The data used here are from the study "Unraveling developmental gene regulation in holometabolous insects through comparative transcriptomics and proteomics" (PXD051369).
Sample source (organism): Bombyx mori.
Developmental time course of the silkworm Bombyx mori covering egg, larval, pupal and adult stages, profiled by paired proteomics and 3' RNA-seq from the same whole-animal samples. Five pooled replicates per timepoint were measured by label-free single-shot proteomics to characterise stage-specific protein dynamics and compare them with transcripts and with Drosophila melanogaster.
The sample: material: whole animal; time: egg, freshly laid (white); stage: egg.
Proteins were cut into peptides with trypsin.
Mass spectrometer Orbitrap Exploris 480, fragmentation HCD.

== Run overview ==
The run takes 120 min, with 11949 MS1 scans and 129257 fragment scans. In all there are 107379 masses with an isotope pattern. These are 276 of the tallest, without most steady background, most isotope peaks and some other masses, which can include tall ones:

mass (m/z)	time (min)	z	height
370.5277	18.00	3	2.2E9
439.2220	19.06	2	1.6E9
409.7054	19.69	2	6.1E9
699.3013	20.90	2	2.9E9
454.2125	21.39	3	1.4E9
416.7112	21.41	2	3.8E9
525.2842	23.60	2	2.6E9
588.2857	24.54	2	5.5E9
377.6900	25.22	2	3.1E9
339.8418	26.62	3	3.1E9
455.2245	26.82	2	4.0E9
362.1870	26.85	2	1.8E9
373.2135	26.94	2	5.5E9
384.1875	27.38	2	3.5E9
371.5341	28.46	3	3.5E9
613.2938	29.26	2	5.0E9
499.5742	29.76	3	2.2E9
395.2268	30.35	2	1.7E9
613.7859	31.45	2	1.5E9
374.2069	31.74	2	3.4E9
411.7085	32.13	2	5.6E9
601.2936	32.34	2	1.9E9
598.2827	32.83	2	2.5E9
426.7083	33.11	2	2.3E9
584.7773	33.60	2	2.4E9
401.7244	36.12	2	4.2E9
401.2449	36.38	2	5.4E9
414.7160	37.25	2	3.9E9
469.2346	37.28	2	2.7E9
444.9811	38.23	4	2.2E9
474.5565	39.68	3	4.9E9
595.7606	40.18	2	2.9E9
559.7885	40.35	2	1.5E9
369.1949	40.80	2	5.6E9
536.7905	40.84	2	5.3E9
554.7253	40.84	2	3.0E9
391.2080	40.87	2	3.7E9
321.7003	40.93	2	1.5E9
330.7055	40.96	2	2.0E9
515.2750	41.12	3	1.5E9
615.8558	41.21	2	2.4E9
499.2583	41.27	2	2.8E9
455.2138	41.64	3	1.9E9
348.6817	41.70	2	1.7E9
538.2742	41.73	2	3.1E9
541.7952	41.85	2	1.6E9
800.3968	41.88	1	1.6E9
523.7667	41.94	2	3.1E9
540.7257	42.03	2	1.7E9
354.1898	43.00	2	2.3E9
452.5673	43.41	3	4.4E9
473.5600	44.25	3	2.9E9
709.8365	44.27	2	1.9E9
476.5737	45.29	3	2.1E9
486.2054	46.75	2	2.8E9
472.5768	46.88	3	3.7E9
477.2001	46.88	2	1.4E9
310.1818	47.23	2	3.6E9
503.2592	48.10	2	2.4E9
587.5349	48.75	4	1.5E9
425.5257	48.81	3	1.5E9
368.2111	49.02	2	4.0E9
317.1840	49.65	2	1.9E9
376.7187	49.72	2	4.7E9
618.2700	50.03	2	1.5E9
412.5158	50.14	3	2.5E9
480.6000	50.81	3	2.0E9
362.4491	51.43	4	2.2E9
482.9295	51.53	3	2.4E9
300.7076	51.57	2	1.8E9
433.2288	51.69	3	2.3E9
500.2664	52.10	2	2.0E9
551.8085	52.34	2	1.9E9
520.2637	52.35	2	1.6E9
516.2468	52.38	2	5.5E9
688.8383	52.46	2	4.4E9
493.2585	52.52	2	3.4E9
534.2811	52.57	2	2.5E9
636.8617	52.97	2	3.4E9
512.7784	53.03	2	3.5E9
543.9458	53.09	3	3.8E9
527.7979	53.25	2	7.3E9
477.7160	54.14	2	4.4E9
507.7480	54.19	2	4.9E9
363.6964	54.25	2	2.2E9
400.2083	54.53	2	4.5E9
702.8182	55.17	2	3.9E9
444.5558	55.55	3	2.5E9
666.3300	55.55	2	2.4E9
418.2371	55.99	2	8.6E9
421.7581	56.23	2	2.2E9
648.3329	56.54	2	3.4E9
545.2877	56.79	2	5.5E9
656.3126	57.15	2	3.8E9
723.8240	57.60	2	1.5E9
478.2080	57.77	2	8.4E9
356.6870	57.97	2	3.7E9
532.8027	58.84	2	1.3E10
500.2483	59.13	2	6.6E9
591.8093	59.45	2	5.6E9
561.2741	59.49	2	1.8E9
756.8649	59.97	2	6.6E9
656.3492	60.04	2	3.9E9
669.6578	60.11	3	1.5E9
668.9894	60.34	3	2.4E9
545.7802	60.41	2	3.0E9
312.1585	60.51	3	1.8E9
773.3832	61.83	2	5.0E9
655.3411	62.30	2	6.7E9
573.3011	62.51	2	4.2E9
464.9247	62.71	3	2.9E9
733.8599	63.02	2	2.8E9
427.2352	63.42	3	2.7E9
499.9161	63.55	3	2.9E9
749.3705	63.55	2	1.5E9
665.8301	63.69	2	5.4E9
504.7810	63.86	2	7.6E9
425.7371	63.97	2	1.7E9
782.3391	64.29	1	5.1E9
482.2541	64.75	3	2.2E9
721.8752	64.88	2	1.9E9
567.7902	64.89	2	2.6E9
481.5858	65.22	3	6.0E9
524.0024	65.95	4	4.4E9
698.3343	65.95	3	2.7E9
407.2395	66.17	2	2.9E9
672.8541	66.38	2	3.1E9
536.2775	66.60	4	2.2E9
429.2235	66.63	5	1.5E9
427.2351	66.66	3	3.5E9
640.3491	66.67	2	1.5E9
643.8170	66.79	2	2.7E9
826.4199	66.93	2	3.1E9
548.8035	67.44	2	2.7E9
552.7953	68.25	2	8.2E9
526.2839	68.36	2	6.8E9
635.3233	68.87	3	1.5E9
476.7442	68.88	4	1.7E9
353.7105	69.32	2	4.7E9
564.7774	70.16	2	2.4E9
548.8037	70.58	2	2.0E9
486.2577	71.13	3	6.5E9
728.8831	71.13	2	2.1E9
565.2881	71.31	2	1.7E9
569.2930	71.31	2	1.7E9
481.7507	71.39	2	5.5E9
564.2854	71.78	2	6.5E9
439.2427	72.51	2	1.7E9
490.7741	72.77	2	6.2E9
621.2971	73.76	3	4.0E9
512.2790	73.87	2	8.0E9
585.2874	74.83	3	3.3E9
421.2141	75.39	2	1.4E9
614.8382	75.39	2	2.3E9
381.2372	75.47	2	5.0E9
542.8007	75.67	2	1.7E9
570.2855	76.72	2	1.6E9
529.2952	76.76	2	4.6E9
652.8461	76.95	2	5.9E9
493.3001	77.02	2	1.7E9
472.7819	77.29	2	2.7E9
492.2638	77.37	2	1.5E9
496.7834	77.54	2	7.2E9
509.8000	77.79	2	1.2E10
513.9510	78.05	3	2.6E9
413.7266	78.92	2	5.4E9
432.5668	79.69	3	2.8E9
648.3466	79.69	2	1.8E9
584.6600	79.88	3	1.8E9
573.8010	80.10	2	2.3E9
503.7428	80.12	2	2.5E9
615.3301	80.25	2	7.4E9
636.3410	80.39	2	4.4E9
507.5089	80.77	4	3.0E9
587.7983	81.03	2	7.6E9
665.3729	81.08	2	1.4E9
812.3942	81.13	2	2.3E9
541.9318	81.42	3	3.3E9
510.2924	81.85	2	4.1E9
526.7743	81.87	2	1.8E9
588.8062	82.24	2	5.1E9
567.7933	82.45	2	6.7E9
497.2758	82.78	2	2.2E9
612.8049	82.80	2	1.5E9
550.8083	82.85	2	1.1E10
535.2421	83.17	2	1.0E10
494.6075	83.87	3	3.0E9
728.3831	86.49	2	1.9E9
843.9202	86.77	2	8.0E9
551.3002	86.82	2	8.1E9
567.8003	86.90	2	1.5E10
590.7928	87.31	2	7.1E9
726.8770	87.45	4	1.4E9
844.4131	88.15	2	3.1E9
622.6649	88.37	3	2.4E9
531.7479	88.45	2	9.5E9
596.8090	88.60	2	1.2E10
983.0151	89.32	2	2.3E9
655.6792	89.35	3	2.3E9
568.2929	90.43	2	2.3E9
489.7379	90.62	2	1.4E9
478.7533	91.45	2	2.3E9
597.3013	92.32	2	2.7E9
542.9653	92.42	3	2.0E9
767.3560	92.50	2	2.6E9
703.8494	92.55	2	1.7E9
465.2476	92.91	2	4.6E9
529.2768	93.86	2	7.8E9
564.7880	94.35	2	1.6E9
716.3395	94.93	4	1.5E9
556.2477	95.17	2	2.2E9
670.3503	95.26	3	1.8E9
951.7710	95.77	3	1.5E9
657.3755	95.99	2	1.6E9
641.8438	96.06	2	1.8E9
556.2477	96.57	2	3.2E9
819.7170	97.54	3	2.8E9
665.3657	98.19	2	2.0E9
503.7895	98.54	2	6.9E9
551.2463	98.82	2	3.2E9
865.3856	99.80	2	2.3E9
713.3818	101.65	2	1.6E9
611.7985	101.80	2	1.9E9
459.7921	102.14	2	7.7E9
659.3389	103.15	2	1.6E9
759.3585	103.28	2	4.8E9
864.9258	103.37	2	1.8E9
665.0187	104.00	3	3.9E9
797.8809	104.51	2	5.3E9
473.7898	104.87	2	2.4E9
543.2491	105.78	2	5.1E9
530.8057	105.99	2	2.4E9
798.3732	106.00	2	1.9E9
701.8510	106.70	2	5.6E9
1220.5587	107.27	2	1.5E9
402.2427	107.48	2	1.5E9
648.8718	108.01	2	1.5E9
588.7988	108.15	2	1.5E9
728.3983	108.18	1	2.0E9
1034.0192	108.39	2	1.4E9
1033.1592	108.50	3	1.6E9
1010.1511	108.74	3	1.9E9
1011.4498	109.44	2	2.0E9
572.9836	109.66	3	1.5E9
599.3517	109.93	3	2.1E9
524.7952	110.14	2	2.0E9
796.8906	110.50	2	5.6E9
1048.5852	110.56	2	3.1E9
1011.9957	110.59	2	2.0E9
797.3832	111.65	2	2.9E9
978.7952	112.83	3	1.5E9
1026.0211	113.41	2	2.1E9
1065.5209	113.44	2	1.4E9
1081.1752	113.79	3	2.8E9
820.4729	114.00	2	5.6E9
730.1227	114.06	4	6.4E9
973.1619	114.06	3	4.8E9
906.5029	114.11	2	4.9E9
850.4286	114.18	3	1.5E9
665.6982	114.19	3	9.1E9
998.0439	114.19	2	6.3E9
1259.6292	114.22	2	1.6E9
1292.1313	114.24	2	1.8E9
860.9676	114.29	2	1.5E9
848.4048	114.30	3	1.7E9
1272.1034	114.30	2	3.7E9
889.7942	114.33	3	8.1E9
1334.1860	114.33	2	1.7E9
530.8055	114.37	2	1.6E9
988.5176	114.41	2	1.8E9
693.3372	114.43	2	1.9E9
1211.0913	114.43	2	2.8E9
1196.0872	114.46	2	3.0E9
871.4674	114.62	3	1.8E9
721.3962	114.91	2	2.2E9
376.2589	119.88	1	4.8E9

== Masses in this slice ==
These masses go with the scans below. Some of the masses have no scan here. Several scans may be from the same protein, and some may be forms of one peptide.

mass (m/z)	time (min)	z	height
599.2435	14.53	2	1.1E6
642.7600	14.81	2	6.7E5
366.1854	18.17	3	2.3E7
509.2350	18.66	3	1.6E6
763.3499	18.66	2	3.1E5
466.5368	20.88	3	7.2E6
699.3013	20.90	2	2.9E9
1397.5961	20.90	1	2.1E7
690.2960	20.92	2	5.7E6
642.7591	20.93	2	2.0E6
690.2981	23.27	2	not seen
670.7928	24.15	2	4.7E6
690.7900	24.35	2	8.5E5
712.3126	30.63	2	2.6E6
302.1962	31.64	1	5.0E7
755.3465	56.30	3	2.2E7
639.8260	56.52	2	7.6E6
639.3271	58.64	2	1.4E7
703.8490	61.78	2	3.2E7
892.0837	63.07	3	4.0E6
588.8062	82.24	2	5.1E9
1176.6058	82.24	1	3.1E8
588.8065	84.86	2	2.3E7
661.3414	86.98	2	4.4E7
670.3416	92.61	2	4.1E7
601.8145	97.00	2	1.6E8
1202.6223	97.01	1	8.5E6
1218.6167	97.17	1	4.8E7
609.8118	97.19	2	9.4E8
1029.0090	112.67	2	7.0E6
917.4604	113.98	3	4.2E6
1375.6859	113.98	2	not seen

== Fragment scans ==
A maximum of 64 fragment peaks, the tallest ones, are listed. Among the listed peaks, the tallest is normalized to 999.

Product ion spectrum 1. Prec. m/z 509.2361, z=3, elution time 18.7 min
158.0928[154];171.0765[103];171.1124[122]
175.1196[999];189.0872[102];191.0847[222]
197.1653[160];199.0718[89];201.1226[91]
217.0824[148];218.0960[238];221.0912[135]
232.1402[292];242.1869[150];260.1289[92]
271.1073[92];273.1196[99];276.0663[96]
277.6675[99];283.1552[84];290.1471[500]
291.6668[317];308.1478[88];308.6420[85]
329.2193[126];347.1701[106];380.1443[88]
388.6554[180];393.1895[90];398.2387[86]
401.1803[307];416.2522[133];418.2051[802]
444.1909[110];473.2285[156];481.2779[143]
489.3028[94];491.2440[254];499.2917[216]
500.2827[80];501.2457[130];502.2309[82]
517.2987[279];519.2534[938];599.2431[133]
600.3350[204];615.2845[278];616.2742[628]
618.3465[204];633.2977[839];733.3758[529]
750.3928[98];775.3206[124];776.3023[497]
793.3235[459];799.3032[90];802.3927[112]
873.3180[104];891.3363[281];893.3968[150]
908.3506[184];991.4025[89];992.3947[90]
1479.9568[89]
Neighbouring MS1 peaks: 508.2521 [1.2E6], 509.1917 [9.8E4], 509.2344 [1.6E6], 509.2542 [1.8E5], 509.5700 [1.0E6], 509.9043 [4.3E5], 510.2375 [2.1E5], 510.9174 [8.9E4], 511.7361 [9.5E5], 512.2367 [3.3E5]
Proposed peptides:
* KLSSTTDC(cam)NTQDR, firm
Ions assigned: 158.09 is y1-NH3, 171.08 is internal ST-H2O, 175.12 is y1, 189.09 is internal ST, 199.07 is internal TD-H2O, 201.12 is internal LS, 217.08 is internal TD, 242.19 is b2, 260.13 is y4^2, 273.12 is y2-NH3, 276.07 is internal DC(cam), 290.15 is y2, 308.15 is y5-H2O^2, 308.64 is y5-NH3^2, 329.22 is b3, 388.66 is y6-NH3^2, 398.24 is b4-H2O, 401.18 is y3-NH3, 416.25 is b4, 418.21 is y3, 489.30 is a5, 499.29 is b5-H2O, 501.25 is y4-H2O, 502.23 is y4-NH3, 517.30 is b5, 519.25 is y4, 599.24 is y10^2, 600.34 is b6-H2O, 615.28 is y5-H2O, 616.27 is y5-NH3, 618.35 is b6, 633.30 is y5, 733.38 is b7, 775.32 is y6-H2O, 776.30 is y6-NH3, 793.32 is y6, 891.34 is y7-NH3, 893.40 is b8, 908.35 is y7, 991.40 is y8-H2O

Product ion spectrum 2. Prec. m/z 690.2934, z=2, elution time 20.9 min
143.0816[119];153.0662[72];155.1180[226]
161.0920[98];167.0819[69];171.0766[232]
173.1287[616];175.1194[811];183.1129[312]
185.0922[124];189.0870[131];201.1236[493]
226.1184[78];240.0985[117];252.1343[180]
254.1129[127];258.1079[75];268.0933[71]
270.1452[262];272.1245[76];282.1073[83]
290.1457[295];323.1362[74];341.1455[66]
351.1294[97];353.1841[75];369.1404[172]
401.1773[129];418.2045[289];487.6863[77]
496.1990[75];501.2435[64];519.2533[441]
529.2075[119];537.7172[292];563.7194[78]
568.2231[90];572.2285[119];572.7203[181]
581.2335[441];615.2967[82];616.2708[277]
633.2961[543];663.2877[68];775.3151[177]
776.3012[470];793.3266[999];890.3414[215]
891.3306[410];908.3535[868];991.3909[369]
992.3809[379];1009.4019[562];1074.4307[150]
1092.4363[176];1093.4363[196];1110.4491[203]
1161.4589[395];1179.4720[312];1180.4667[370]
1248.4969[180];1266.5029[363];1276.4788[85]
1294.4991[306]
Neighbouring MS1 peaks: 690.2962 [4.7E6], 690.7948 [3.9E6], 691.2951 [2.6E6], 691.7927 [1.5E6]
Against scan 1, the neutral mass is about 146.11 Da lighter. Recurring here: scan 1's y1, y2, y3, y4, y5, y6 and y7. Moved by the same mass: that scan's b4 to 270.15 (b3 here).
Proposed peptides:
* LSS(-h2o)TTDC(cam)NTQDR, fair
* LSST(-h2o)TDC(cam)NTQDR, speculative
Ions assigned for the leading candidate: 143.08 is internal S(-h2o)T-CO, 153.07 is internal S(-h2o)T-H2O, 171.08 is internal S(-h2o)T, 173.13 is a2, 175.12 is y1, 183.11 is b2-H2O, 201.12 is b2, 240.10 is internal SS(-h2o)T-H2O, 252.13 is b3-H2O, 254.11 is internal S(-h2o)TT-H2O, 258.11 is internal SS(-h2o)T, 270.15 is b3, 272.12 is internal S(-h2o)TT, 290.15 is y2, 353.18 is b4-H2O, 401.18 is y3-NH3, 418.20 is y3, 496.20 is y8-H2O^2, 501.24 is y4-H2O, 519.25 is y4, 581.23 is y10-H2O^2, 616.27 is y5-NH3, 633.30 is y5, 775.32 is y6-H2O, 776.30 is y6-NH3, 793.33 is y6, 890.34 is y7-H2O, 891.33 is y7-NH3, 908.35 is y7, 991.39 is y8-H2O, 992.38 is y8-NH3, 1009.40 is y8, 1092.44 is y9-H2O, 1093.44 is y9-H2O+i, 1110.45 is y9, 1161.46 is y10-H2O, 1179.47 is y10, 1180.47 is y10+i, 1248.50 is y11-H2O, 1266.50 is y11

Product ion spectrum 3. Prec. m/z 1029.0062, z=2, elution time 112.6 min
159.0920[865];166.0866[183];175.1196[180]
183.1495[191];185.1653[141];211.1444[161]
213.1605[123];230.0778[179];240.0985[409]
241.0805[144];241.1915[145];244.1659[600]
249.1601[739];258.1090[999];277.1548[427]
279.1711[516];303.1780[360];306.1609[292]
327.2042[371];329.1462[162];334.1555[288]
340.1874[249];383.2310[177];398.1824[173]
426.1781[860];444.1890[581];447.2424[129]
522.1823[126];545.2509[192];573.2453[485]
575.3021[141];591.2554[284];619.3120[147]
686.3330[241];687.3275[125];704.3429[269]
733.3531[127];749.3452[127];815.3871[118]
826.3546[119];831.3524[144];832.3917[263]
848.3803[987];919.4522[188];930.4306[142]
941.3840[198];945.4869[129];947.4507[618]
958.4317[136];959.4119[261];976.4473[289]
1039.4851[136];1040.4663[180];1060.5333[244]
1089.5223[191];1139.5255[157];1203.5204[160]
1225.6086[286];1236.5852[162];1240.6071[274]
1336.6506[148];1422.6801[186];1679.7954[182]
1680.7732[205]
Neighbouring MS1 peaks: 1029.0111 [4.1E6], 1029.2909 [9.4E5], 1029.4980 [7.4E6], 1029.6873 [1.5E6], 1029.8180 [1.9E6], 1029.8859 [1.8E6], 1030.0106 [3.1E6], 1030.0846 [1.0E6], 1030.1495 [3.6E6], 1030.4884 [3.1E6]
Proposed peptides:
* EQWFLQPTKYENDVLF, firm
Ions assigned: 159.09 is imm(W), 166.09 is y1, 240.10 is b2-H2O, 241.08 is b2-NH3, 258.11 is b2, 279.17 is y2, 327.20 is internal PTK, 329.15 is internal NDV, 426.18 is b3-H2O, 444.19 is b3, 447.24 is internal WFL, 522.18 is internal YEND, 573.25 is b4-H2O, 575.30 is internal QWFL, 591.26 is b4, 619.31 is internal PTKYE, 686.33 is b5-H2O, 704.34 is b5, 733.35 is internal PTKYEN, 1225.61 is y10, 1336.65 is y11-NH3

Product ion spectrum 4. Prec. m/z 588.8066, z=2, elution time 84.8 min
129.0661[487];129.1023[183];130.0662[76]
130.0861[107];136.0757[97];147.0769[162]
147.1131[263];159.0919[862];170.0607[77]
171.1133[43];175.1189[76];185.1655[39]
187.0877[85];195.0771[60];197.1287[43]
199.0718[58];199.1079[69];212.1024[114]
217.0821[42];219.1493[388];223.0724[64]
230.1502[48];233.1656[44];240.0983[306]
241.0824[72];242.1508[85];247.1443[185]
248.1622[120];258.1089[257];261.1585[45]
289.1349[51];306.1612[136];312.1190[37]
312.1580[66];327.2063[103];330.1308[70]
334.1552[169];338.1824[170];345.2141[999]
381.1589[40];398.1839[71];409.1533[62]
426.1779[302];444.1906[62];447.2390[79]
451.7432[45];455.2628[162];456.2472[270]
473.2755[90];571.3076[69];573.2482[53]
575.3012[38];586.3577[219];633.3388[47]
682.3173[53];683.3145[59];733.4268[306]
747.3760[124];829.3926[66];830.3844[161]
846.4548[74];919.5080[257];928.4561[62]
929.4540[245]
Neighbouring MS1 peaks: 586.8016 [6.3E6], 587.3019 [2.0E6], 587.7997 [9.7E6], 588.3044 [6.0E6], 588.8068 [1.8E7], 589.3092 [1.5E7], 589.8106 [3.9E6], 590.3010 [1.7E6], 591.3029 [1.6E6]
Relative to scan 3, this peptide measures about 880.40 Da lighter. The peaks in common include scan 3's b2 and b3. Moved by the same mass: scan 3's y10 to 345.21 (y3 here).
Proposed peptides:
* EQWFLQPTK, firm
Ions assigned: 129.10 is y1-H2O, 130.09 is y1-NH3, 147.11 is y1, 159.09 is imm(W), 171.11 is internal PT-CO, 199.11 is internal PT, 230.15 is y2-H2O, 233.17 is internal FL-CO, 240.10 is b2-H2O, 241.08 is b2-NH3, 242.15 is internal LQ, 248.16 is y2, 258.11 is b2, 261.16 is internal FL, 306.16 is internal WF-CO, 327.21 is y3-H2O, 334.16 is internal WF, 345.21 is y3, 426.18 is b3-H2O, 444.19 is b3, 447.24 is internal WFL, 451.74 is y7-NH3^2, 455.26 is y4-H2O, 456.25 is y4-NH3, 473.28 is y4, 573.25 is b4-H2O, 575.30 is internal QWFL, 586.36 is y5, 733.43 is y6, 919.51 is y7, 929.45 is b7

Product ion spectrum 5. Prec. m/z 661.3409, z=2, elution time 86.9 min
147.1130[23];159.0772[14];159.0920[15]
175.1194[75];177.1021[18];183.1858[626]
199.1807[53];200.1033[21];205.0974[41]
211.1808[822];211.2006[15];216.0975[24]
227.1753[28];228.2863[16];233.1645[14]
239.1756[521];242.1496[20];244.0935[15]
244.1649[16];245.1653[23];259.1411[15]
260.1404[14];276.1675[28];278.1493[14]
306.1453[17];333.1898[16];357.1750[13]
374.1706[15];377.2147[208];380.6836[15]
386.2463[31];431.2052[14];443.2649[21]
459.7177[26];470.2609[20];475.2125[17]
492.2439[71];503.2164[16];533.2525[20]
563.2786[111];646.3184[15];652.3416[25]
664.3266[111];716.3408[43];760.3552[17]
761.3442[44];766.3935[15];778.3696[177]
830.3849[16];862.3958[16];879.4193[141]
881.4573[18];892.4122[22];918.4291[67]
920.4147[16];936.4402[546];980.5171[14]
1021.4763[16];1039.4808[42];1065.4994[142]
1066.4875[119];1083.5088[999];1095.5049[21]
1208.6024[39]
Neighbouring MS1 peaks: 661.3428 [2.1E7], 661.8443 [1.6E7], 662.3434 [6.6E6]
Proposed peptides:
* (+26)-VIFGTNTADTTR, fair
Ions assigned: 159.08 is internal GT, 175.12 is y1, 177.10 is internal FG-CO, 205.10 is internal FG, 211.18 is a2, 216.10 is internal TN, 239.18 is b2, 259.14 is y2-NH3, 276.17 is y2, 306.15 is internal FGT, 374.17 is internal GTNT, 377.21 is y3, 380.68 is y7-H2O^2, 386.25 is b3, 431.21 is y8-H2O^2, 443.26 is b4, 459.72 is y9-H2O^2, 475.21 is y4-NH3, 492.24 is y4, 533.25 is y10-H2O^2, 563.28 is y5, 646.32 is y6-H2O, 652.34 is prec-H2O^2, 664.33 is y6, 760.36 is y7-H2O, 761.34 is y7-NH3, 778.37 is y7, 862.40 is y8-NH3, 879.42 is y8, 918.43 is y9-H2O, 936.44 is y9, 1065.50 is y10-H2O, 1066.49 is y10-NH3, 1083.51 is y10

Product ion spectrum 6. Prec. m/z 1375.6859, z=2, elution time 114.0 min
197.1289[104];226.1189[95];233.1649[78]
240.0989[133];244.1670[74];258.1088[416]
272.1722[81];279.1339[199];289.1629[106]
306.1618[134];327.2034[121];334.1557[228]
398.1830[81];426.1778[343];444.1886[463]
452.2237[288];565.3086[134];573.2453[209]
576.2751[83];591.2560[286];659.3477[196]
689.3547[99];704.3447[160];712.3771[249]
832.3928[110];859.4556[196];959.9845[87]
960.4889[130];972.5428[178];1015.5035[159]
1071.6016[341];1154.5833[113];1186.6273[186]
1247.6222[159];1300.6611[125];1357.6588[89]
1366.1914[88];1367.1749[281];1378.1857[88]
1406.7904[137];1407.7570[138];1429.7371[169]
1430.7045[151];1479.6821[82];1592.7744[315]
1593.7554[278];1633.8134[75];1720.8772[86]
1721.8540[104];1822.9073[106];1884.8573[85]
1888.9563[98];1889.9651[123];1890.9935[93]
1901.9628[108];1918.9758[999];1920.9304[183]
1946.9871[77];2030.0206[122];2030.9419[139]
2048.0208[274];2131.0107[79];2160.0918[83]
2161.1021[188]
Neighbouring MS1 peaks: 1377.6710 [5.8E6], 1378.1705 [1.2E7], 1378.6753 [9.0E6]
Compared with scan 3, the neutral mass is about 693.36 Da heavier. Recurring here: scan 3's b2, b3, b4 and b5. Shifted by that mass: scan 3's y1 to 859.46 (y6 here), y2 to 972.54 (y7 here), y10 to 1918.98 (y15 here).
Proposed peptides:
* EQWFLQPTKYENDVLFFIYNR, firm
Ions assigned: 226.12 is internal QP, 240.10 is b2-H2O, 258.11 is b2, 289.16 is y2, 306.16 is internal WF-CO, 327.20 is internal PTK, 334.16 is internal WF, 426.18 is b3-H2O, 444.19 is b3, 452.22 is y3, 565.31 is y4, 573.25 is b4-H2O, 591.26 is b4, 704.34 is b5, 712.38 is y5, 832.39 is b6, 859.46 is y6, 959.98 is y15^2, 960.49 is y15^2+i, 972.54 is y7, 1015.50 is y16-NH3^2, 1071.60 is y8, 1186.63 is y9, 1300.66 is y10, 1367.17 is prec-NH3^2, 1429.74 is y11, 1592.77 is y12, 1720.88 is y13, 1901.96 is y15-NH3, 1918.98 is y15, 2030.02 is y16-NH3, 2160.09 is y17, 2161.10 is y17+i

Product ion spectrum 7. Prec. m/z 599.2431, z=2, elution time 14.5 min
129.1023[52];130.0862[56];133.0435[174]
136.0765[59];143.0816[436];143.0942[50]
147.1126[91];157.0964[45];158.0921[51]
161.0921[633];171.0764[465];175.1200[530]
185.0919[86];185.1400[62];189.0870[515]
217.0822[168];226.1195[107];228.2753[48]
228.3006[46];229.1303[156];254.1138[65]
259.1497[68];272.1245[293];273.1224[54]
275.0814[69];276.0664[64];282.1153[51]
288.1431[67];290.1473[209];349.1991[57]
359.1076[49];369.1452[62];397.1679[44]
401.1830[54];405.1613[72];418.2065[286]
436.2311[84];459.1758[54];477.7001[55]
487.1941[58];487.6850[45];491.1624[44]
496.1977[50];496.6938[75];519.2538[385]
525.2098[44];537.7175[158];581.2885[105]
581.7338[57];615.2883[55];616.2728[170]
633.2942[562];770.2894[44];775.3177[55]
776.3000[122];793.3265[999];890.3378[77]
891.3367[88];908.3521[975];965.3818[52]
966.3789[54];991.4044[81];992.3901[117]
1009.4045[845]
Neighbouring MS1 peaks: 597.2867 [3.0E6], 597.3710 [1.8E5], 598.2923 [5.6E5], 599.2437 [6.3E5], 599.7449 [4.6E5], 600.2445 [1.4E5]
Compared with scan 1, the neutral mass is about 328.21 Da lighter. Shared peaks include scan 1's y1, y2, y3, y4, y5 and y6. Shifted by that mass: that scan's b5 to 189.09 (b2 here), b7 to 405.16 (b4 here).
Proposed peptides:
* STTDC(cam)NTQDR, firm
Ions assigned: 133.04 is imm(C(cam)), 158.09 is y1-NH3, 161.09 is a2, 171.08 is b2-H2O, 175.12 is y1, 189.09 is b2, 217.08 is internal TD, 272.12 is b3-H2O, 273.12 is y2-NH3, 275.08 is internal C(cam)N, 276.07 is internal DC(cam), 290.15 is y2, 397.17 is y6^2, 401.18 is y3-NH3, 405.16 is b4, 418.21 is y3, 496.20 is y8-H2O^2, 496.69 is y8-NH3^2, 519.25 is y4, 615.29 is y5-H2O, 616.27 is y5-NH3, 633.29 is y5, 775.32 is y6-H2O, 776.30 is y6-NH3, 793.33 is y6, 890.34 is b8-H2O, 891.34 is y7-NH3, 908.35 is b8, 991.40 is y8-H2O, 992.39 is y8-NH3, 1009.40 is y8

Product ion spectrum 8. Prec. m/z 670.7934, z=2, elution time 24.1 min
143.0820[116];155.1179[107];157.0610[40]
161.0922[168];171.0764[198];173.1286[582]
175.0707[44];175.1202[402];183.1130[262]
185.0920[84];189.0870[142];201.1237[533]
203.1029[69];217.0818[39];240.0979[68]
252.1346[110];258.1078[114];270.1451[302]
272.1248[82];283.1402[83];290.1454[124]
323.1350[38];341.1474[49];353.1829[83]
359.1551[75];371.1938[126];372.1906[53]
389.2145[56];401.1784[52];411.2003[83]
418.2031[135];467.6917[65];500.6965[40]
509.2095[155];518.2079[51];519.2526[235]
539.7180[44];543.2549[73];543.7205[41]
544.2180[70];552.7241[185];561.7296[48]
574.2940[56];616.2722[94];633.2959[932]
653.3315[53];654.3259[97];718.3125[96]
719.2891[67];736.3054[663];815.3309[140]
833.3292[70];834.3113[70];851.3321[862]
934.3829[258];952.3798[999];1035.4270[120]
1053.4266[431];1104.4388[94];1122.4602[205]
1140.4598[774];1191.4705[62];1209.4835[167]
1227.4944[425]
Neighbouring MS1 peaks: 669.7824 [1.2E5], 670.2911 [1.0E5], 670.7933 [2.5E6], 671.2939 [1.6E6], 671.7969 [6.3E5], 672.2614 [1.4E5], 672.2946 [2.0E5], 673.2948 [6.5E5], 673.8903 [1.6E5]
Against scan 7, this peptide measures about 143.10 Da heavier. Recurring here: scan 7's y1, y2, y3, y4 and y5.
Proposed peptides:
* LSSTTDCNTQDR, firm
Ions assigned: 157.06 is internal SS-H2O, 161.09 is internal ST-CO, 171.08 is internal ST-H2O, 173.13 is a2, 175.07 is internal SS, 175.12 is y1, 183.11 is b2-H2O, 185.09 is internal TT-H2O, 189.09 is internal ST, 201.12 is b2, 203.10 is internal TT, 217.08 is internal TD, 270.15 is b3-H2O, 290.15 is y2, 371.19 is b4-H2O, 401.18 is y3-NH3, 418.20 is y3, 467.69 is y8-H2O^2, 518.21 is y9-H2O^2, 519.25 is y4, 561.73 is y10-H2O^2, 616.27 is y5-NH3, 633.30 is y5, 736.31 is y6, 833.33 is y7-H2O, 834.31 is y7-NH3, 851.33 is y7, 952.38 is y8, 1053.43 is y9, 1140.46 is y10, 1209.48 is y11-H2O, 1227.49 is y11

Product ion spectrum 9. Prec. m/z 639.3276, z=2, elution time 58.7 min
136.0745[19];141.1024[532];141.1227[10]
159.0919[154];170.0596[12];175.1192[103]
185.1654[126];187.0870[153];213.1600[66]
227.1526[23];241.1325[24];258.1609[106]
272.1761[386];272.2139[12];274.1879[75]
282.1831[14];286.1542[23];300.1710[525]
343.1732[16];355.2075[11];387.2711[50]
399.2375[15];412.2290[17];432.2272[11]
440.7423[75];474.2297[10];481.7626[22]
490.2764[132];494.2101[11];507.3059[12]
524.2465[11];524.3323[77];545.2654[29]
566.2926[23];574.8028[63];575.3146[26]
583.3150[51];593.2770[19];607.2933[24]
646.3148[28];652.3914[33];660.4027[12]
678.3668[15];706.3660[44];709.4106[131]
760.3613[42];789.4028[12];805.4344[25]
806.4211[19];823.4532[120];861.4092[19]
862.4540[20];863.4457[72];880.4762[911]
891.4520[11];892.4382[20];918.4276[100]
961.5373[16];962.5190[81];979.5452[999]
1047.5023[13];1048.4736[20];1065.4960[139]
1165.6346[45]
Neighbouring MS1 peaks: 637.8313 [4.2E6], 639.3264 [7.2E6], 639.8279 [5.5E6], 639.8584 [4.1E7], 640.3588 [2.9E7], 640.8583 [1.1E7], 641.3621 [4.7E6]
Proposed peptides:
* VIFGTNTADTT(-h2o)R, speculative
Ions assigned: 175.12 is y1, 185.17 is a2, 213.16 is b2, 241.13 is y2-NH3, 258.16 is y2, 399.24 is b4-H2O, 474.23 is y4, 524.25 is y10-H2O^2, 545.27 is y5, 646.31 is y6, 760.36 is y7, 861.41 is y8, 918.43 is y9, 1048.47 is y10-NH3, 1065.50 is y10

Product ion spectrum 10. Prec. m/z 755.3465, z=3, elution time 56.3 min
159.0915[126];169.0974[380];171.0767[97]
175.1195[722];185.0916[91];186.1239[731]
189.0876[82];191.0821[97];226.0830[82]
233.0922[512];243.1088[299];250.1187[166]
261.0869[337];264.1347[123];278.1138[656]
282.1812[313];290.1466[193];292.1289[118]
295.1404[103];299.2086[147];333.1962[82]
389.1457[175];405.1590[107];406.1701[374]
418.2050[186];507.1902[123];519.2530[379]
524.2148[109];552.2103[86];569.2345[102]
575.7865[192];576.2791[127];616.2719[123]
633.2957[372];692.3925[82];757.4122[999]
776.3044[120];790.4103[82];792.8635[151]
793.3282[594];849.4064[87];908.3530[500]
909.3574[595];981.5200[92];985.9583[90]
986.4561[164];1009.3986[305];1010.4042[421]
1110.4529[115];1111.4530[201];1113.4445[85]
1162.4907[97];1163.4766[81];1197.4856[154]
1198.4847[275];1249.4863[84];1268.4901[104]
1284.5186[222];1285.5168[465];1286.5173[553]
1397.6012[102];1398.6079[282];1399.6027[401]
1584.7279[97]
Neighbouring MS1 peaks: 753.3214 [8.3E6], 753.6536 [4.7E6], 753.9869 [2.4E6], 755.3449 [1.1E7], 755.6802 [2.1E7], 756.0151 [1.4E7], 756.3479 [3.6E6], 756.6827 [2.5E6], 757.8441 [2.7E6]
Proposed peptides: unidentified

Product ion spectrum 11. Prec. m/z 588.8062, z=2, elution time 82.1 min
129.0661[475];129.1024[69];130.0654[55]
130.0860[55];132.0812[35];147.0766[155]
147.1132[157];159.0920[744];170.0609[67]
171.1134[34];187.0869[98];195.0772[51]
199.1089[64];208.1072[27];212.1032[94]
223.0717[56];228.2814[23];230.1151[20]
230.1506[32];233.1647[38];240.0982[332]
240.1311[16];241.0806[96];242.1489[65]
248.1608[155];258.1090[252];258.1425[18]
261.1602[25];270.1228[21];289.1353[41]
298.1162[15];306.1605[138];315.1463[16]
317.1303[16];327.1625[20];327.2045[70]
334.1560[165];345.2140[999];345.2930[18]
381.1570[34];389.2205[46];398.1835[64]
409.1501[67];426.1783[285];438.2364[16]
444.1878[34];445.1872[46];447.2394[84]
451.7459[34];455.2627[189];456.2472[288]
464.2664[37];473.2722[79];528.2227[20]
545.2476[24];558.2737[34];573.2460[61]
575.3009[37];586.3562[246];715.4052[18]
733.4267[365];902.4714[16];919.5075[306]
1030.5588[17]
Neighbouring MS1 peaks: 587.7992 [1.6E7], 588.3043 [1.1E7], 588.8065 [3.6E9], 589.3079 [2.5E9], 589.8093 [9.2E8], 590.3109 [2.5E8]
Same precursor as scan 4, but 3 min earlier. The peaks in common include that scan's b3, y1, y2, y3, y4, y5, y6 and y7.
Proposed peptides:
* EQWFLQPTK, firm
Ions assigned: 129.10 is y1-H2O, 130.09 is y1-NH3, 147.11 is y1, 159.09 is imm(W), 171.11 is internal PT-CO, 199.11 is internal PT, 230.12 is a2, 230.15 is y2-H2O, 233.16 is internal FL-CO, 240.10 is b2-H2O, 241.08 is b2-NH3, 242.15 is internal LQ, 248.16 is y2, 258.11 is b2, 261.16 is internal FL, 306.16 is internal WF-CO, 315.15 is internal QW, 327.20 is y3-H2O, 334.16 is internal WF, 345.21 is y3, 389.22 is internal FLQ, 426.18 is b3-H2O, 444.19 is b3, 447.24 is internal WFL, 451.75 is y7-NH3^2, 455.26 is y4-H2O, 456.25 is y4-NH3, 473.27 is y4, 573.25 is b4-H2O, 575.30 is internal QWFL, 586.36 is y5, 733.43 is y6, 902.47 is y7-NH3, 919.51 is y7

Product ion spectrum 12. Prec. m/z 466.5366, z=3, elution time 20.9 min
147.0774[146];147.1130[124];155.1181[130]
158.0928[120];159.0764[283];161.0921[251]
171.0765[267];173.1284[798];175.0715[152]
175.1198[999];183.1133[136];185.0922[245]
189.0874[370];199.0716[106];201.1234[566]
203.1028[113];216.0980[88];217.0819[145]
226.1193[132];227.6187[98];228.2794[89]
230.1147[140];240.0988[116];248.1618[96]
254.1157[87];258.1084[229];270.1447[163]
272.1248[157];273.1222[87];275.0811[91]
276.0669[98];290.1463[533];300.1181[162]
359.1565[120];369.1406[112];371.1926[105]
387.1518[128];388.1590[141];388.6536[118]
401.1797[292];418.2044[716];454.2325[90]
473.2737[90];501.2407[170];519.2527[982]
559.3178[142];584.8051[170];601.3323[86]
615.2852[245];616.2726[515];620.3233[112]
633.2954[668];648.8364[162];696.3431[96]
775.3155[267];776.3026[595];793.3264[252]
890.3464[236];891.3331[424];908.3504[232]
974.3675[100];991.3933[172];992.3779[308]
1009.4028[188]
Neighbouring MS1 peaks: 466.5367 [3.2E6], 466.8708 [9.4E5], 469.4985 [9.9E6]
Compared with scan 8, the neutral mass is about 57.02 Da heavier. The peaks in common include scan 8's b2, y1, y2, y3, y4 and y5. Moved by the same mass: that scan's y6 to 793.33, y7 to 908.35, y8 to 1009.40.
Proposed peptides:
* LSSTTDC(cam)NTQDR, firm
Ions assigned: 147.08 is internal SS-CO, 158.09 is y1-NH3, 161.09 is internal ST-CO, 171.08 is internal ST-H2O, 173.13 is a2, 175.07 is internal SS, 175.12 is y1, 183.11 is b2-H2O, 185.09 is internal TT-H2O, 189.09 is internal ST, 199.07 is internal TD-H2O, 201.12 is b2, 203.10 is internal TT, 216.10 is internal NT, 217.08 is internal TD, 230.11 is internal TQ, 270.14 is b3-H2O, 273.12 is y2-NH3, 275.08 is internal C(cam)N, 276.07 is internal DC(cam), 290.15 is y2, 371.19 is b4-H2O, 388.16 is y6-H2O^2, 388.65 is y6-NH3^2, 401.18 is y3-NH3, 418.20 is y3, 501.24 is y4-H2O, 519.25 is y4, 615.29 is y5-H2O, 616.27 is y5-NH3, 633.30 is y5, 775.32 is y6-H2O, 776.30 is y6-NH3, 793.33 is y6, 890.35 is y7-H2O, 891.33 is y7-NH3, 908.35 is y7, 991.39 is y8-H2O, 992.38 is y8-NH3, 1009.40 is y8

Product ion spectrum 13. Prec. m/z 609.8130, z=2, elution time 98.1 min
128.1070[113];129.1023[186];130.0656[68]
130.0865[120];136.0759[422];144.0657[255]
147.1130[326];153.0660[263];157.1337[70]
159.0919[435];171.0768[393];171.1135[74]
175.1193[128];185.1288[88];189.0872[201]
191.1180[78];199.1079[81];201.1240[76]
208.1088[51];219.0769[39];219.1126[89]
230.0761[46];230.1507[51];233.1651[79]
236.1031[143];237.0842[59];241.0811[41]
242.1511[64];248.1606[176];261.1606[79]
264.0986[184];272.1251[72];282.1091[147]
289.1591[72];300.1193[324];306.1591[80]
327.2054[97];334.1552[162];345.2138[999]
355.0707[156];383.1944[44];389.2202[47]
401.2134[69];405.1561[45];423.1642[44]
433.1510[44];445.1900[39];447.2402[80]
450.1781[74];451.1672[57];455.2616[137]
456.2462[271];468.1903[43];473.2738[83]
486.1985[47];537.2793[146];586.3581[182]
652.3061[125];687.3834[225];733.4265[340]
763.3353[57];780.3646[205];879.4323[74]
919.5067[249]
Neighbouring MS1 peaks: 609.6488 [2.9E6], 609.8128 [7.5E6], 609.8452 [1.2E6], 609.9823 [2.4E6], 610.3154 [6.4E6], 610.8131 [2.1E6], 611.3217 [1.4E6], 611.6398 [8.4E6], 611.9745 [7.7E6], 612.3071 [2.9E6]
Compared with scan 4, this peptide measures about 42.01 Da heavier. The peaks in common include that scan's y1, y2, y3, y4, y5, y6 and y7. Shifted by that mass: scan 4's b2 to 300.12, b3 to 486.20.
Proposed peptides:
* (ac)-EQWFLQPTK, good
Ions assigned: 129.10 is y1-H2O, 130.09 is y1-NH3, 144.07 is a1, 147.11 is y1, 159.09 is imm(W), 171.11 is internal PT-CO, 199.11 is internal PT, 230.15 is y2-H2O, 233.17 is internal FL-CO, 242.15 is internal LQ, 248.16 is y2, 261.16 is internal FL, 272.13 is a2, 282.11 is b2-H2O, 300.12 is b2, 306.16 is internal WF-CO, 327.21 is y3-H2O, 334.16 is internal WF, 345.21 is y3, 389.22 is internal FLQ, 447.24 is internal WFL, 455.26 is y4-H2O, 456.25 is y4-NH3, 468.19 is b3-H2O, 473.27 is y4, 486.20 is b3, 586.36 is y5, 733.43 is y6, 919.51 is y7

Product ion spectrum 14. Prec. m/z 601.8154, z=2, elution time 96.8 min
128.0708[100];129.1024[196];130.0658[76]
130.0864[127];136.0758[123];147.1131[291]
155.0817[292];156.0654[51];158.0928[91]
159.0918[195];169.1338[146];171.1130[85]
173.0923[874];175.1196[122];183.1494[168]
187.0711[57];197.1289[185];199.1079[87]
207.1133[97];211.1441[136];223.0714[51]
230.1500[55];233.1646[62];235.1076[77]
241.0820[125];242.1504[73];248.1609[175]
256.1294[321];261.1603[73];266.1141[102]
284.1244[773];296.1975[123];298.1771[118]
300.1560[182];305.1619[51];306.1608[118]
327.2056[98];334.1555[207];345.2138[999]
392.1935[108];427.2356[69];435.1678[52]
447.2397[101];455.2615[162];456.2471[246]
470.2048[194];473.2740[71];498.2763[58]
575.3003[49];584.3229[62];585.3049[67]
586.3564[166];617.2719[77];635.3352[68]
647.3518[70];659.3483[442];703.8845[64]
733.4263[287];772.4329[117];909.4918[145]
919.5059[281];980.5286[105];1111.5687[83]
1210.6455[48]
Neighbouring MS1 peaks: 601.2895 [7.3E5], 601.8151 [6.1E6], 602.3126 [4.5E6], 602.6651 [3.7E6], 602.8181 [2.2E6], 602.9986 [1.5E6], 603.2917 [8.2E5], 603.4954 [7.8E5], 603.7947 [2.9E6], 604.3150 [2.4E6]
Compared with scan 4, this peptide measures about 26.02 Da heavier. Shared peaks include scan 4's y1, y2, y3, y4, y5, y6 and y7. Moved by the same mass: that scan's b2 to 284.12, b3 to 470.20.
Proposed peptides:
* (+26)-EQWFLQPTK, good
Ions assigned: 128.07 is a1, 129.10 is y1-H2O, 130.09 is y1-NH3, 147.11 is y1, 156.07 is b1, 159.09 is imm(W), 171.11 is internal PT-CO, 199.11 is internal PT, 230.15 is y2-H2O, 233.16 is internal FL-CO, 242.15 is internal LQ, 248.16 is y2, 256.13 is a2, 261.16 is internal FL, 266.11 is b2-H2O, 284.12 is b2, 306.16 is internal WF-CO, 327.21 is y3-H2O, 334.16 is internal WF, 345.21 is y3, 447.24 is internal WFL, 455.26 is y4-H2O, 456.25 is y4-NH3, 470.20 is b3, 473.27 is y4, 575.30 is internal QWFL, 586.36 is y5, 617.27 is b4, 733.43 is y6, 919.51 is y7

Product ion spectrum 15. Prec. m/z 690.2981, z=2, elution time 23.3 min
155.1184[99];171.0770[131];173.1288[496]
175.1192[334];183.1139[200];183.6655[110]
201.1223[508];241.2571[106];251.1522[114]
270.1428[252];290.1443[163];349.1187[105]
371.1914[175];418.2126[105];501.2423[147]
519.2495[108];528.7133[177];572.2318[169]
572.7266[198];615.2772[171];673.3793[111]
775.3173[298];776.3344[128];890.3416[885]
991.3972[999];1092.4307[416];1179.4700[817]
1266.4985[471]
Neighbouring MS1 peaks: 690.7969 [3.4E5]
Against scan 12, the neutral mass is about 18.01 Da lighter. Shared peaks include that scan's b2, y1, y2 and y3. Moved by the same mass: that scan's y4 to 501.24, y5 to 615.28, y6 to 775.32, y7 to 890.34, y8 to 991.40.
Proposed peptides:
* LSSTTDC(cam)NT(-h2o)QDR, fair
* LSSTTDC(cam)NTQD(-h2o)R, speculative
Ions assigned for the leading candidate: 173.13 is a2, 175.12 is y1, 183.11 is b2-H2O, 201.12 is b2, 270.14 is b3-H2O, 290.14 is y2, 371.19 is b4-H2O, 418.21 is y3, 501.24 is y4, 615.28 is y5, 775.32 is y6, 890.34 is y7, 991.40 is y8, 1092.43 is y9, 1179.47 is y10, 1266.50 is y11

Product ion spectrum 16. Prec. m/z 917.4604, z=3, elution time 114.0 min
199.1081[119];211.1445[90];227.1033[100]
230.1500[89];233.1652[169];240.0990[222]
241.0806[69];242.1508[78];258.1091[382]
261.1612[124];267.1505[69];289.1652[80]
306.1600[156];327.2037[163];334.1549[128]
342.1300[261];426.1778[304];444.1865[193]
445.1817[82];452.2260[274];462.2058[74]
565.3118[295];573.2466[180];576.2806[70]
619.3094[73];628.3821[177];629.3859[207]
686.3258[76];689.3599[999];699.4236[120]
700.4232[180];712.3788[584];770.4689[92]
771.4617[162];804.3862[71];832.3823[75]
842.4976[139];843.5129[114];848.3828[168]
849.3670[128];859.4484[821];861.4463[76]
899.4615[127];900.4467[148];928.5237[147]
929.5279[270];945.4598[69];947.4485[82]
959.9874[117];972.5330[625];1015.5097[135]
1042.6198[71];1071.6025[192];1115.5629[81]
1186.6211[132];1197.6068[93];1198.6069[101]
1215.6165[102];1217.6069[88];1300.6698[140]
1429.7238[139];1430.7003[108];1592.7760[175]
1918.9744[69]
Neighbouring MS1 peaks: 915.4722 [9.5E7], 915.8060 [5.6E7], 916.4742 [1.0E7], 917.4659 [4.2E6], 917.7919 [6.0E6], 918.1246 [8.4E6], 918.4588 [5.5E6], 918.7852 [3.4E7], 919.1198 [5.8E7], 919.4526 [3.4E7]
Same neutral mass as scan 6, at another charge and at about the same time. The peaks in common include scan 6's y7, y8, y9, y10, y11, y12, y15 and y15^2.
Proposed peptides:
* EQWFLQPTKYENDVLFFIYNR, firm
Ions assigned: 199.11 is internal PT, 230.15 is internal TK, 233.17 is internal FL-CO, 240.10 is b2-H2O, 241.08 is b2-NH3, 242.15 is internal LQ, 258.11 is b2, 261.16 is internal FL, 289.17 is y2, 306.16 is internal WF-CO, 327.20 is internal PTK, 334.15 is internal WF, 426.18 is b3-H2O, 444.19 is b3, 452.23 is y3, 565.31 is y4, 573.25 is b4-H2O, 619.31 is internal PTKYE, 686.33 is b5-H2O, 712.38 is y5, 859.45 is y6, 959.99 is y15^2, 972.53 is y7, 1015.51 is y16-NH3^2, 1071.60 is y8, 1186.62 is y9, 1300.67 is y10, 1429.72 is y11, 1592.78 is y12, 1918.97 is y15

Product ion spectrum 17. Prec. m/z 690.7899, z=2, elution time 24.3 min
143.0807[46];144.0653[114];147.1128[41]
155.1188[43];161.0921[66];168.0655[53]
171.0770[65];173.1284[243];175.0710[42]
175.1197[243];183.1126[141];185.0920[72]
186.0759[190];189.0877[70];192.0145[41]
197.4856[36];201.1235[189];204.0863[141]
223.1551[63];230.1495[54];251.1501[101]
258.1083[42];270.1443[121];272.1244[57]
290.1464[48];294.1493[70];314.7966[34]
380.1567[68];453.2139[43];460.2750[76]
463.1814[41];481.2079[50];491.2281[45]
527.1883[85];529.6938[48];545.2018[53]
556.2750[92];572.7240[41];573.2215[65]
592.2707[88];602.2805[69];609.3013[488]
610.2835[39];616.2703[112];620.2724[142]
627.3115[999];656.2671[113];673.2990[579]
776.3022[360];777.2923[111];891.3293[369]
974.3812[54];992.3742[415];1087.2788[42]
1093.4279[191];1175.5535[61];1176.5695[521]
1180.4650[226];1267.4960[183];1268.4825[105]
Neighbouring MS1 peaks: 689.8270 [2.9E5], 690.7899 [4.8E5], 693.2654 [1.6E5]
Relative to scan 12, the neutral mass is about 17.02 Da lighter. Shared peaks include scan 12's b2, y1 and y2. Moved by the same mass: scan 12's y5 to 616.27, y6 to 776.30, y7 to 891.33, y8 to 992.37.
Proposed peptides:
* LSSTTDC(cam)N(-nh3)TQDR, tentative
* LSSTTDC(cam)NTQ(-nh3)DR, speculative
Ions assigned for the leading candidate: 173.13 is a2, 175.12 is y1, 183.11 is b2-H2O, 201.12 is b2, 270.14 is b3-H2O, 290.15 is y2, 616.27 is y5, 776.30 is y6, 891.33 is y7, 992.37 is y8, 1093.43 is y9, 1180.47 is y10, 1267.50 is y11

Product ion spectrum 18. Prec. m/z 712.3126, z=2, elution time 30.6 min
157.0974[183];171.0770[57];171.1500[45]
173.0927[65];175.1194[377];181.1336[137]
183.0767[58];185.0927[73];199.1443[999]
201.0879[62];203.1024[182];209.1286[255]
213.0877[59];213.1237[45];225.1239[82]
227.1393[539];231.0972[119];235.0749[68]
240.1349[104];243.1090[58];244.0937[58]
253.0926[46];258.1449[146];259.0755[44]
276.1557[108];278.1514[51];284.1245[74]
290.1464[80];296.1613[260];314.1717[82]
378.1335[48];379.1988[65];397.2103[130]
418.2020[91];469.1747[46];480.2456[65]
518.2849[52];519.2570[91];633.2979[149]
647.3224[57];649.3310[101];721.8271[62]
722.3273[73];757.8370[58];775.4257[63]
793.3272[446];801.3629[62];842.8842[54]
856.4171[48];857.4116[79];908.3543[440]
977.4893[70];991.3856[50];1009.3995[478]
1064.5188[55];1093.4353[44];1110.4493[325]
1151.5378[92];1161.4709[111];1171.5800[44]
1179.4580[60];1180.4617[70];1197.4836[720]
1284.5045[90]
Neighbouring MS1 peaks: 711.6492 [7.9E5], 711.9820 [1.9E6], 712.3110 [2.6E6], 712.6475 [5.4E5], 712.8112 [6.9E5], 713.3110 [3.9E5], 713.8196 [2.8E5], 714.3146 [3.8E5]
Compared with scan 12, this peptide measures about 26.02 Da heavier. The peaks in common include that scan's y1, y2, y3, y4, y5, y6, y7 and y8. Moved by the same mass: scan 12's b2 to 227.14.
Proposed peptides:
* (+26)-LSSTTDC(cam)NTQDR, fair
Ions assigned: 175.12 is y1, 185.09 is internal TT-H2O, 199.14 is a2, 203.10 is internal TT, 209.13 is b2-H2O, 227.14 is b2, 244.09 is internal QD, 290.15 is y2, 296.16 is b3-H2O, 314.17 is b3, 397.21 is b4-H2O, 418.20 is y3, 519.26 is y4, 633.30 is y5, 793.33 is y6, 908.35 is y7, 991.39 is y8-H2O, 1009.40 is y8, 1110.45 is y9, 1180.46 is y10-NH3, 1197.48 is y10, 1284.50 is y11

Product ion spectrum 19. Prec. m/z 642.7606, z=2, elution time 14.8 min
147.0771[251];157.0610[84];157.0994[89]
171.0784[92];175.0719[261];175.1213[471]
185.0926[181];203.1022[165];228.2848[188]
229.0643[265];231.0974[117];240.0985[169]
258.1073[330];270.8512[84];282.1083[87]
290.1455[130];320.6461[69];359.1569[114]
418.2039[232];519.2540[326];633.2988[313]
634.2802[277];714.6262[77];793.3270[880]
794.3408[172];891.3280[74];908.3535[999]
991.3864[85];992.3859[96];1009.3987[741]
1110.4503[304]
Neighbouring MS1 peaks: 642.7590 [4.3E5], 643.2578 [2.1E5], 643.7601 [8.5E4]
Against scan 8, this peptide measures about 56.07 Da lighter. Recurring here: that scan's y1, y2, y3, y4 and y5.
Proposed peptides:
* SSTTDC(cam)NTQDR, firm
Ions assigned: 147.08 is a2, 157.06 is b2-H2O, 175.07 is b2, 175.12 is y1, 185.09 is internal TT-H2O, 203.10 is internal TT, 258.11 is b3-H2O, 290.15 is y2, 359.16 is b4-H2O, 418.20 is y3, 519.25 is y4, 633.30 is y5, 793.33 is y6, 891.33 is y7-NH3, 908.35 is y7, 991.39 is y8-H2O, 992.39 is y8-NH3, 1009.40 is y8, 1110.45 is y9

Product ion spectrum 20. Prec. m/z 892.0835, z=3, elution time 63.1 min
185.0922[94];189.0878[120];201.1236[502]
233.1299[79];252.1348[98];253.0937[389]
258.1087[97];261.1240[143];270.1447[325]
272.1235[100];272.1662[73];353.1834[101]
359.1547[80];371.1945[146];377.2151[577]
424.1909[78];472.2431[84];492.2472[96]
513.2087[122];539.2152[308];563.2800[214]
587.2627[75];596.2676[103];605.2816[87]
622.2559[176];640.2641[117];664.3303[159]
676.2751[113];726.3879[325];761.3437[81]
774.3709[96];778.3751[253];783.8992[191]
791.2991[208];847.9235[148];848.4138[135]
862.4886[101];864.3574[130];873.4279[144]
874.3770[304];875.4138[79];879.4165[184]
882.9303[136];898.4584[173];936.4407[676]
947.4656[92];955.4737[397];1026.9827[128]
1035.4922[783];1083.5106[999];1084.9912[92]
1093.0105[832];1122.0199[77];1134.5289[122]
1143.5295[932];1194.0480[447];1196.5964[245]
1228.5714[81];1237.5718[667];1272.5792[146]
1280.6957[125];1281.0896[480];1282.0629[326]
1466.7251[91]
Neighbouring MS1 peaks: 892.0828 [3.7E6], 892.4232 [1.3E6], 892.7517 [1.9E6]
Proposed peptides:
* LSSTTDC(cam)NTQDRVIFGTNTADTTR, firm
Ions assigned: 189.09 is internal ST, 201.12 is b2, 270.14 is b3-H2O, 371.19 is b4-H2O, 377.22 is y3, 472.24 is b5-H2O, 492.25 is y4, 563.28 is y5, 587.26 is b6-H2O, 605.28 is b6, 664.33 is y6, 726.39 is y13^2, 761.34 is y7-NH3, 778.38 is y7, 783.90 is y14^2, 847.92 is y15^2, 879.42 is y8, 898.46 is y16^2, 936.44 is y9, 955.47 is y17^2, 1026.98 is y18-NH3^2, 1035.49 is y18^2, 1083.51 is y10, 1093.01 is y19^2, 1134.53 is y20-H2O^2, 1143.53 is y20^2, 1194.05 is y21^2, 1196.60 is y11, 1228.57 is y22-H2O^2, 1237.57 is y22^2, 1272.58 is y23-NH3^2, 1281.09 is y23^2

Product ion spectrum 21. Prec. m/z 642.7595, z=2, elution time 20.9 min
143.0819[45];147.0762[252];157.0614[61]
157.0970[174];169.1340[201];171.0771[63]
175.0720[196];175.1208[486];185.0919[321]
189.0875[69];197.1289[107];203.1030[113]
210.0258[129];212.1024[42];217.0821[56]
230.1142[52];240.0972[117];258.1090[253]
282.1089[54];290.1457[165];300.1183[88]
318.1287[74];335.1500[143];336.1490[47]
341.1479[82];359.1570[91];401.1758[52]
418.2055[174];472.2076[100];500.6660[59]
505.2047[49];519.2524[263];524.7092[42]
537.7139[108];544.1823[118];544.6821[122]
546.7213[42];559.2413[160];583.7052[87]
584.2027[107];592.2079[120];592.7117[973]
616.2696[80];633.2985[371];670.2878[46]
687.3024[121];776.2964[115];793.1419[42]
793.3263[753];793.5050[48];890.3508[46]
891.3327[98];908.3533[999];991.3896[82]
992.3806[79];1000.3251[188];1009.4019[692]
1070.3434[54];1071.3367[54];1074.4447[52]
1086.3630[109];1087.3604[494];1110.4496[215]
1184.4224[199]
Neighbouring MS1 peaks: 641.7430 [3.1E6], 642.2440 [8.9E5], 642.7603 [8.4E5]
The same precursor as scan 19, but 6 min later. Shared peaks include that scan's y2, y3, y4, y5, y6, y7, y8 and y9.
Proposed peptides:
* SSTTDC(cam)NTQDR, firm
Ions assigned: 147.08 is a2, 157.06 is b2-H2O, 171.08 is internal ST-H2O, 175.07 is b2, 175.12 is y1, 185.09 is internal TT-H2O, 189.09 is internal ST, 203.10 is internal TT, 212.10 is internal TQ-H2O, 217.08 is internal TD, 230.11 is internal TQ, 258.11 is b3-H2O, 290.15 is y2, 300.12 is internal TTD-H2O, 318.13 is internal TTD, 359.16 is b4-H2O, 401.18 is y3-NH3, 418.21 is y3, 505.20 is y8^2, 519.25 is y4, 546.72 is y9-H2O^2, 616.27 is y5-NH3, 633.30 is y5, 776.30 is y6-NH3, 793.33 is y6, 890.35 is y7-H2O, 891.33 is y7-NH3, 908.35 is y7, 991.39 is y8-H2O, 992.38 is y8-NH3, 1009.40 is y8, 1110.45 is y9

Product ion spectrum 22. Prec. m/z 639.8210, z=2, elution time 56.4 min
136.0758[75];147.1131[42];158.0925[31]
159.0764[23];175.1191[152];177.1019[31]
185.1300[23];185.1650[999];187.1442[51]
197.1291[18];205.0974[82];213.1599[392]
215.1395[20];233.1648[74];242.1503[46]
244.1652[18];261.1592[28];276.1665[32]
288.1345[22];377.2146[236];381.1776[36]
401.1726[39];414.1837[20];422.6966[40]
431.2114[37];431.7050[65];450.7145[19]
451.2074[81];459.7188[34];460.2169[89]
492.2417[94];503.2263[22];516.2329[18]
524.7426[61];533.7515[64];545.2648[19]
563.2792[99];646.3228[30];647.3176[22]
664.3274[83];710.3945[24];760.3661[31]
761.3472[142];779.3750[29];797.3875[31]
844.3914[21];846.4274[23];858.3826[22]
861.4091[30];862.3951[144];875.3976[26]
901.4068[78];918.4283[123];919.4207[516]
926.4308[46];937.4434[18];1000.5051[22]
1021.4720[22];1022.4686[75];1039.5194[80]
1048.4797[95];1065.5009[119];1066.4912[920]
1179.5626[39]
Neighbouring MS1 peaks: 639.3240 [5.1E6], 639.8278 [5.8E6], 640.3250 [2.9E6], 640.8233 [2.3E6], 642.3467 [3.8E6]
Relative to scan 20, this peptide measures about 1395.60 Da lighter. Recurring here: that scan's y3, y4, y5 and y6.
Proposed peptides:
* VIFGTN(-nh3)TADTTR, fair
Ions assigned: 158.09 is y1-NH3, 159.08 is internal GT, 175.12 is y1, 177.10 is internal FG-CO, 185.17 is a2, 205.10 is internal FG, 213.16 is b2, 233.16 is internal IF-CO, 261.16 is internal IF, 276.17 is y2, 377.21 is y3, 381.18 is y7^2, 422.70 is y8-H2O^2, 431.71 is y8^2, 451.21 is y9-H2O^2, 460.22 is y9^2, 492.24 is y4, 524.74 is y10-H2O^2, 533.75 is y10^2, 545.26 is y5-H2O, 563.28 is y5, 646.32 is y6-H2O, 664.33 is y6, 761.35 is y7, 844.39 is y8-H2O, 862.40 is y8, 901.41 is y9-H2O, 919.42 is y9, 1048.48 is y10-H2O, 1066.49 is y10, 1179.56 is y11

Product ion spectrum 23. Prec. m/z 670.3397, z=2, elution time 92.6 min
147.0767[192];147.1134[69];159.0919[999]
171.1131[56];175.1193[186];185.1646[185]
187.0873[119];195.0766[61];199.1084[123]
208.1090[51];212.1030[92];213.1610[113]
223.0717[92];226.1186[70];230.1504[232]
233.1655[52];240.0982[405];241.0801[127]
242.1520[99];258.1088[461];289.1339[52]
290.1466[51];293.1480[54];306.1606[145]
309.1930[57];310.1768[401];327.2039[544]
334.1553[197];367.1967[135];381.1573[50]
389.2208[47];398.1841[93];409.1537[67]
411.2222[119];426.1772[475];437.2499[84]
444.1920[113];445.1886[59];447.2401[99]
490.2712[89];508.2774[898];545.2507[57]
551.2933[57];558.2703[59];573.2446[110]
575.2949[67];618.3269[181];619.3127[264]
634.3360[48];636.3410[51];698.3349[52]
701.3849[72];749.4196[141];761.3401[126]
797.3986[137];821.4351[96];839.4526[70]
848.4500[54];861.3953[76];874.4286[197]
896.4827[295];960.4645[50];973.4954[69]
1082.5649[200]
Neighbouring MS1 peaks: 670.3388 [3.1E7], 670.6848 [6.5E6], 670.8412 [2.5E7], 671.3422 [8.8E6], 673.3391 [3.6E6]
Relative to scan 4, the neutral mass is about 163.07 Da heavier. Shared peaks include scan 4's b2 and b3. Shifted by that mass: scan 4's y1 to 310.18 (y2 here), y2 to 411.22 (y3 here), y3 to 508.28 (y4 here), y4 to 636.34 (y5 here), y5 to 749.42 (y6 here).
Proposed peptides:
* EQWFLQPTKY, firm
Ions assigned: 159.09 is imm(W), 171.11 is internal PT-CO, 199.11 is internal PT, 226.12 is internal QP, 230.15 is internal TK, 240.10 is b2-H2O, 241.08 is b2-NH3, 242.15 is internal LQ, 258.11 is b2, 293.15 is y2-NH3, 306.16 is internal WF-CO, 309.19 is internal PTK-H2O, 310.18 is y2, 327.20 is internal PTK, 334.16 is internal WF, 389.22 is internal FLQ, 411.22 is y3, 426.18 is b3-H2O, 444.19 is b3, 447.24 is internal WFL, 490.27 is y4-H2O, 508.28 is y4, 573.24 is b4-H2O, 575.29 is internal QWFL, 618.33 is y5-H2O, 619.31 is y5-NH3, 636.34 is y5, 749.42 is y6, 896.48 is y7, 1082.56 is y8

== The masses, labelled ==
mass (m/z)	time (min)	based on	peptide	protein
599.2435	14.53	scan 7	STTDC(cam)NTQDR	LP4 (or a close relative)
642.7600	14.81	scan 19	SSTTDC(cam)NTQDR	LP4 (or a close relative)
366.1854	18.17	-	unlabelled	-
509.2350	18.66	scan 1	KLSSTTDC(cam)NTQDR	LP4 (or a close relative)
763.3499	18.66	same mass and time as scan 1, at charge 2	KLSSTTDC(cam)NTQDR	LP4 (or a close relative)
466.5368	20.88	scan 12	LSSTTDC(cam)NTQDR	LP4 (or a close relative)
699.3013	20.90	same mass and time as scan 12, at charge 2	LSSTTDC(cam)NTQDR	LP4 (or a close relative)
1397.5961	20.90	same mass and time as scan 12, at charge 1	LSSTTDC(cam)NTQDR	LP4 (or a close relative)
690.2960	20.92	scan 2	LSS(-h2o)TTDC(cam)NTQDR (uncertain)	LP4 (or a close relative), if the peptide is right
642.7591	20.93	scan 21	SSTTDC(cam)NTQDR	LP4 (or a close relative)
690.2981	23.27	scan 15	LSSTTDC(cam)NT(-h2o)QDR (site uncertain)	LP4 (or a close relative)
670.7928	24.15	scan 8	LSSTTDCNTQDR	LP4 (or a close relative)
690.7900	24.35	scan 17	LSSTTDC(cam)N(-nh3)TQDR (uncertain)	LP4 (or a close relative), if the peptide is right
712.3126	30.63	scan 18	(+26)-LSSTTDC(cam)NTQDR (uncertain)	LP4 (or a close relative), if the peptide is right
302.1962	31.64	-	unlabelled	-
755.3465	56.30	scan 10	unlabelled	-
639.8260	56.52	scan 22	VIFGTN(-nh3)TADTTR (uncertain)	LP4, if the peptide is right
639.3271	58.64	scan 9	VIFGTNTADTT(-h2o)R (only a guess)	LP4, if the peptide is right
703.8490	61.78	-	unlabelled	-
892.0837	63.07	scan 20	LSSTTDC(cam)NTQDRVIFGTNTADTTR	LP4
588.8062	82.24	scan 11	EQWFLQPTK	LP4 (or a close relative)
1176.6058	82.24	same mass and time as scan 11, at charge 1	EQWFLQPTK	LP4 (or a close relative)
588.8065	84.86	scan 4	EQWFLQPTK	LP4 (or a close relative)
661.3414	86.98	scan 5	(+26)-VIFGTNTADTTR (uncertain)	LP4, if the peptide is right
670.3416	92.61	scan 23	EQWFLQPTKY	LP4 (or a close relative)
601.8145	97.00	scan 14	(+26)-EQWFLQPTK	LP4 (or a close relative)
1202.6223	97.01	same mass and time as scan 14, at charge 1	(+26)-EQWFLQPTK	LP4 (or a close relative)
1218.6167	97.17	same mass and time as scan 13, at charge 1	(ac)-EQWFLQPTK	LP4 (or a close relative)
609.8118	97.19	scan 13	(ac)-EQWFLQPTK	LP4 (or a close relative)
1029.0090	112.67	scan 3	EQWFLQPTKYENDVLF	LP4 (or a close relative)
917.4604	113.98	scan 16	EQWFLQPTKYENDVLFFIYNR	LP4 (or a close relative)
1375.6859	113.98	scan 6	EQWFLQPTKYENDVLFFIYNR	LP4 (or a close relative)

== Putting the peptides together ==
- Scans 1, 3, 4, 6, 7, 8, 11, 12, 13, 14, 15, 16, 19, 20, 21 and 23: 9 peptides of Low molecular mass lipoprotein 4 (LP4, Q00801). These scans cover residues 177-222 of its 263 residues. 8 of the peptides could also come from a close relative. Scans 2, 5, 9, 17, 18 and 22 may belong here too.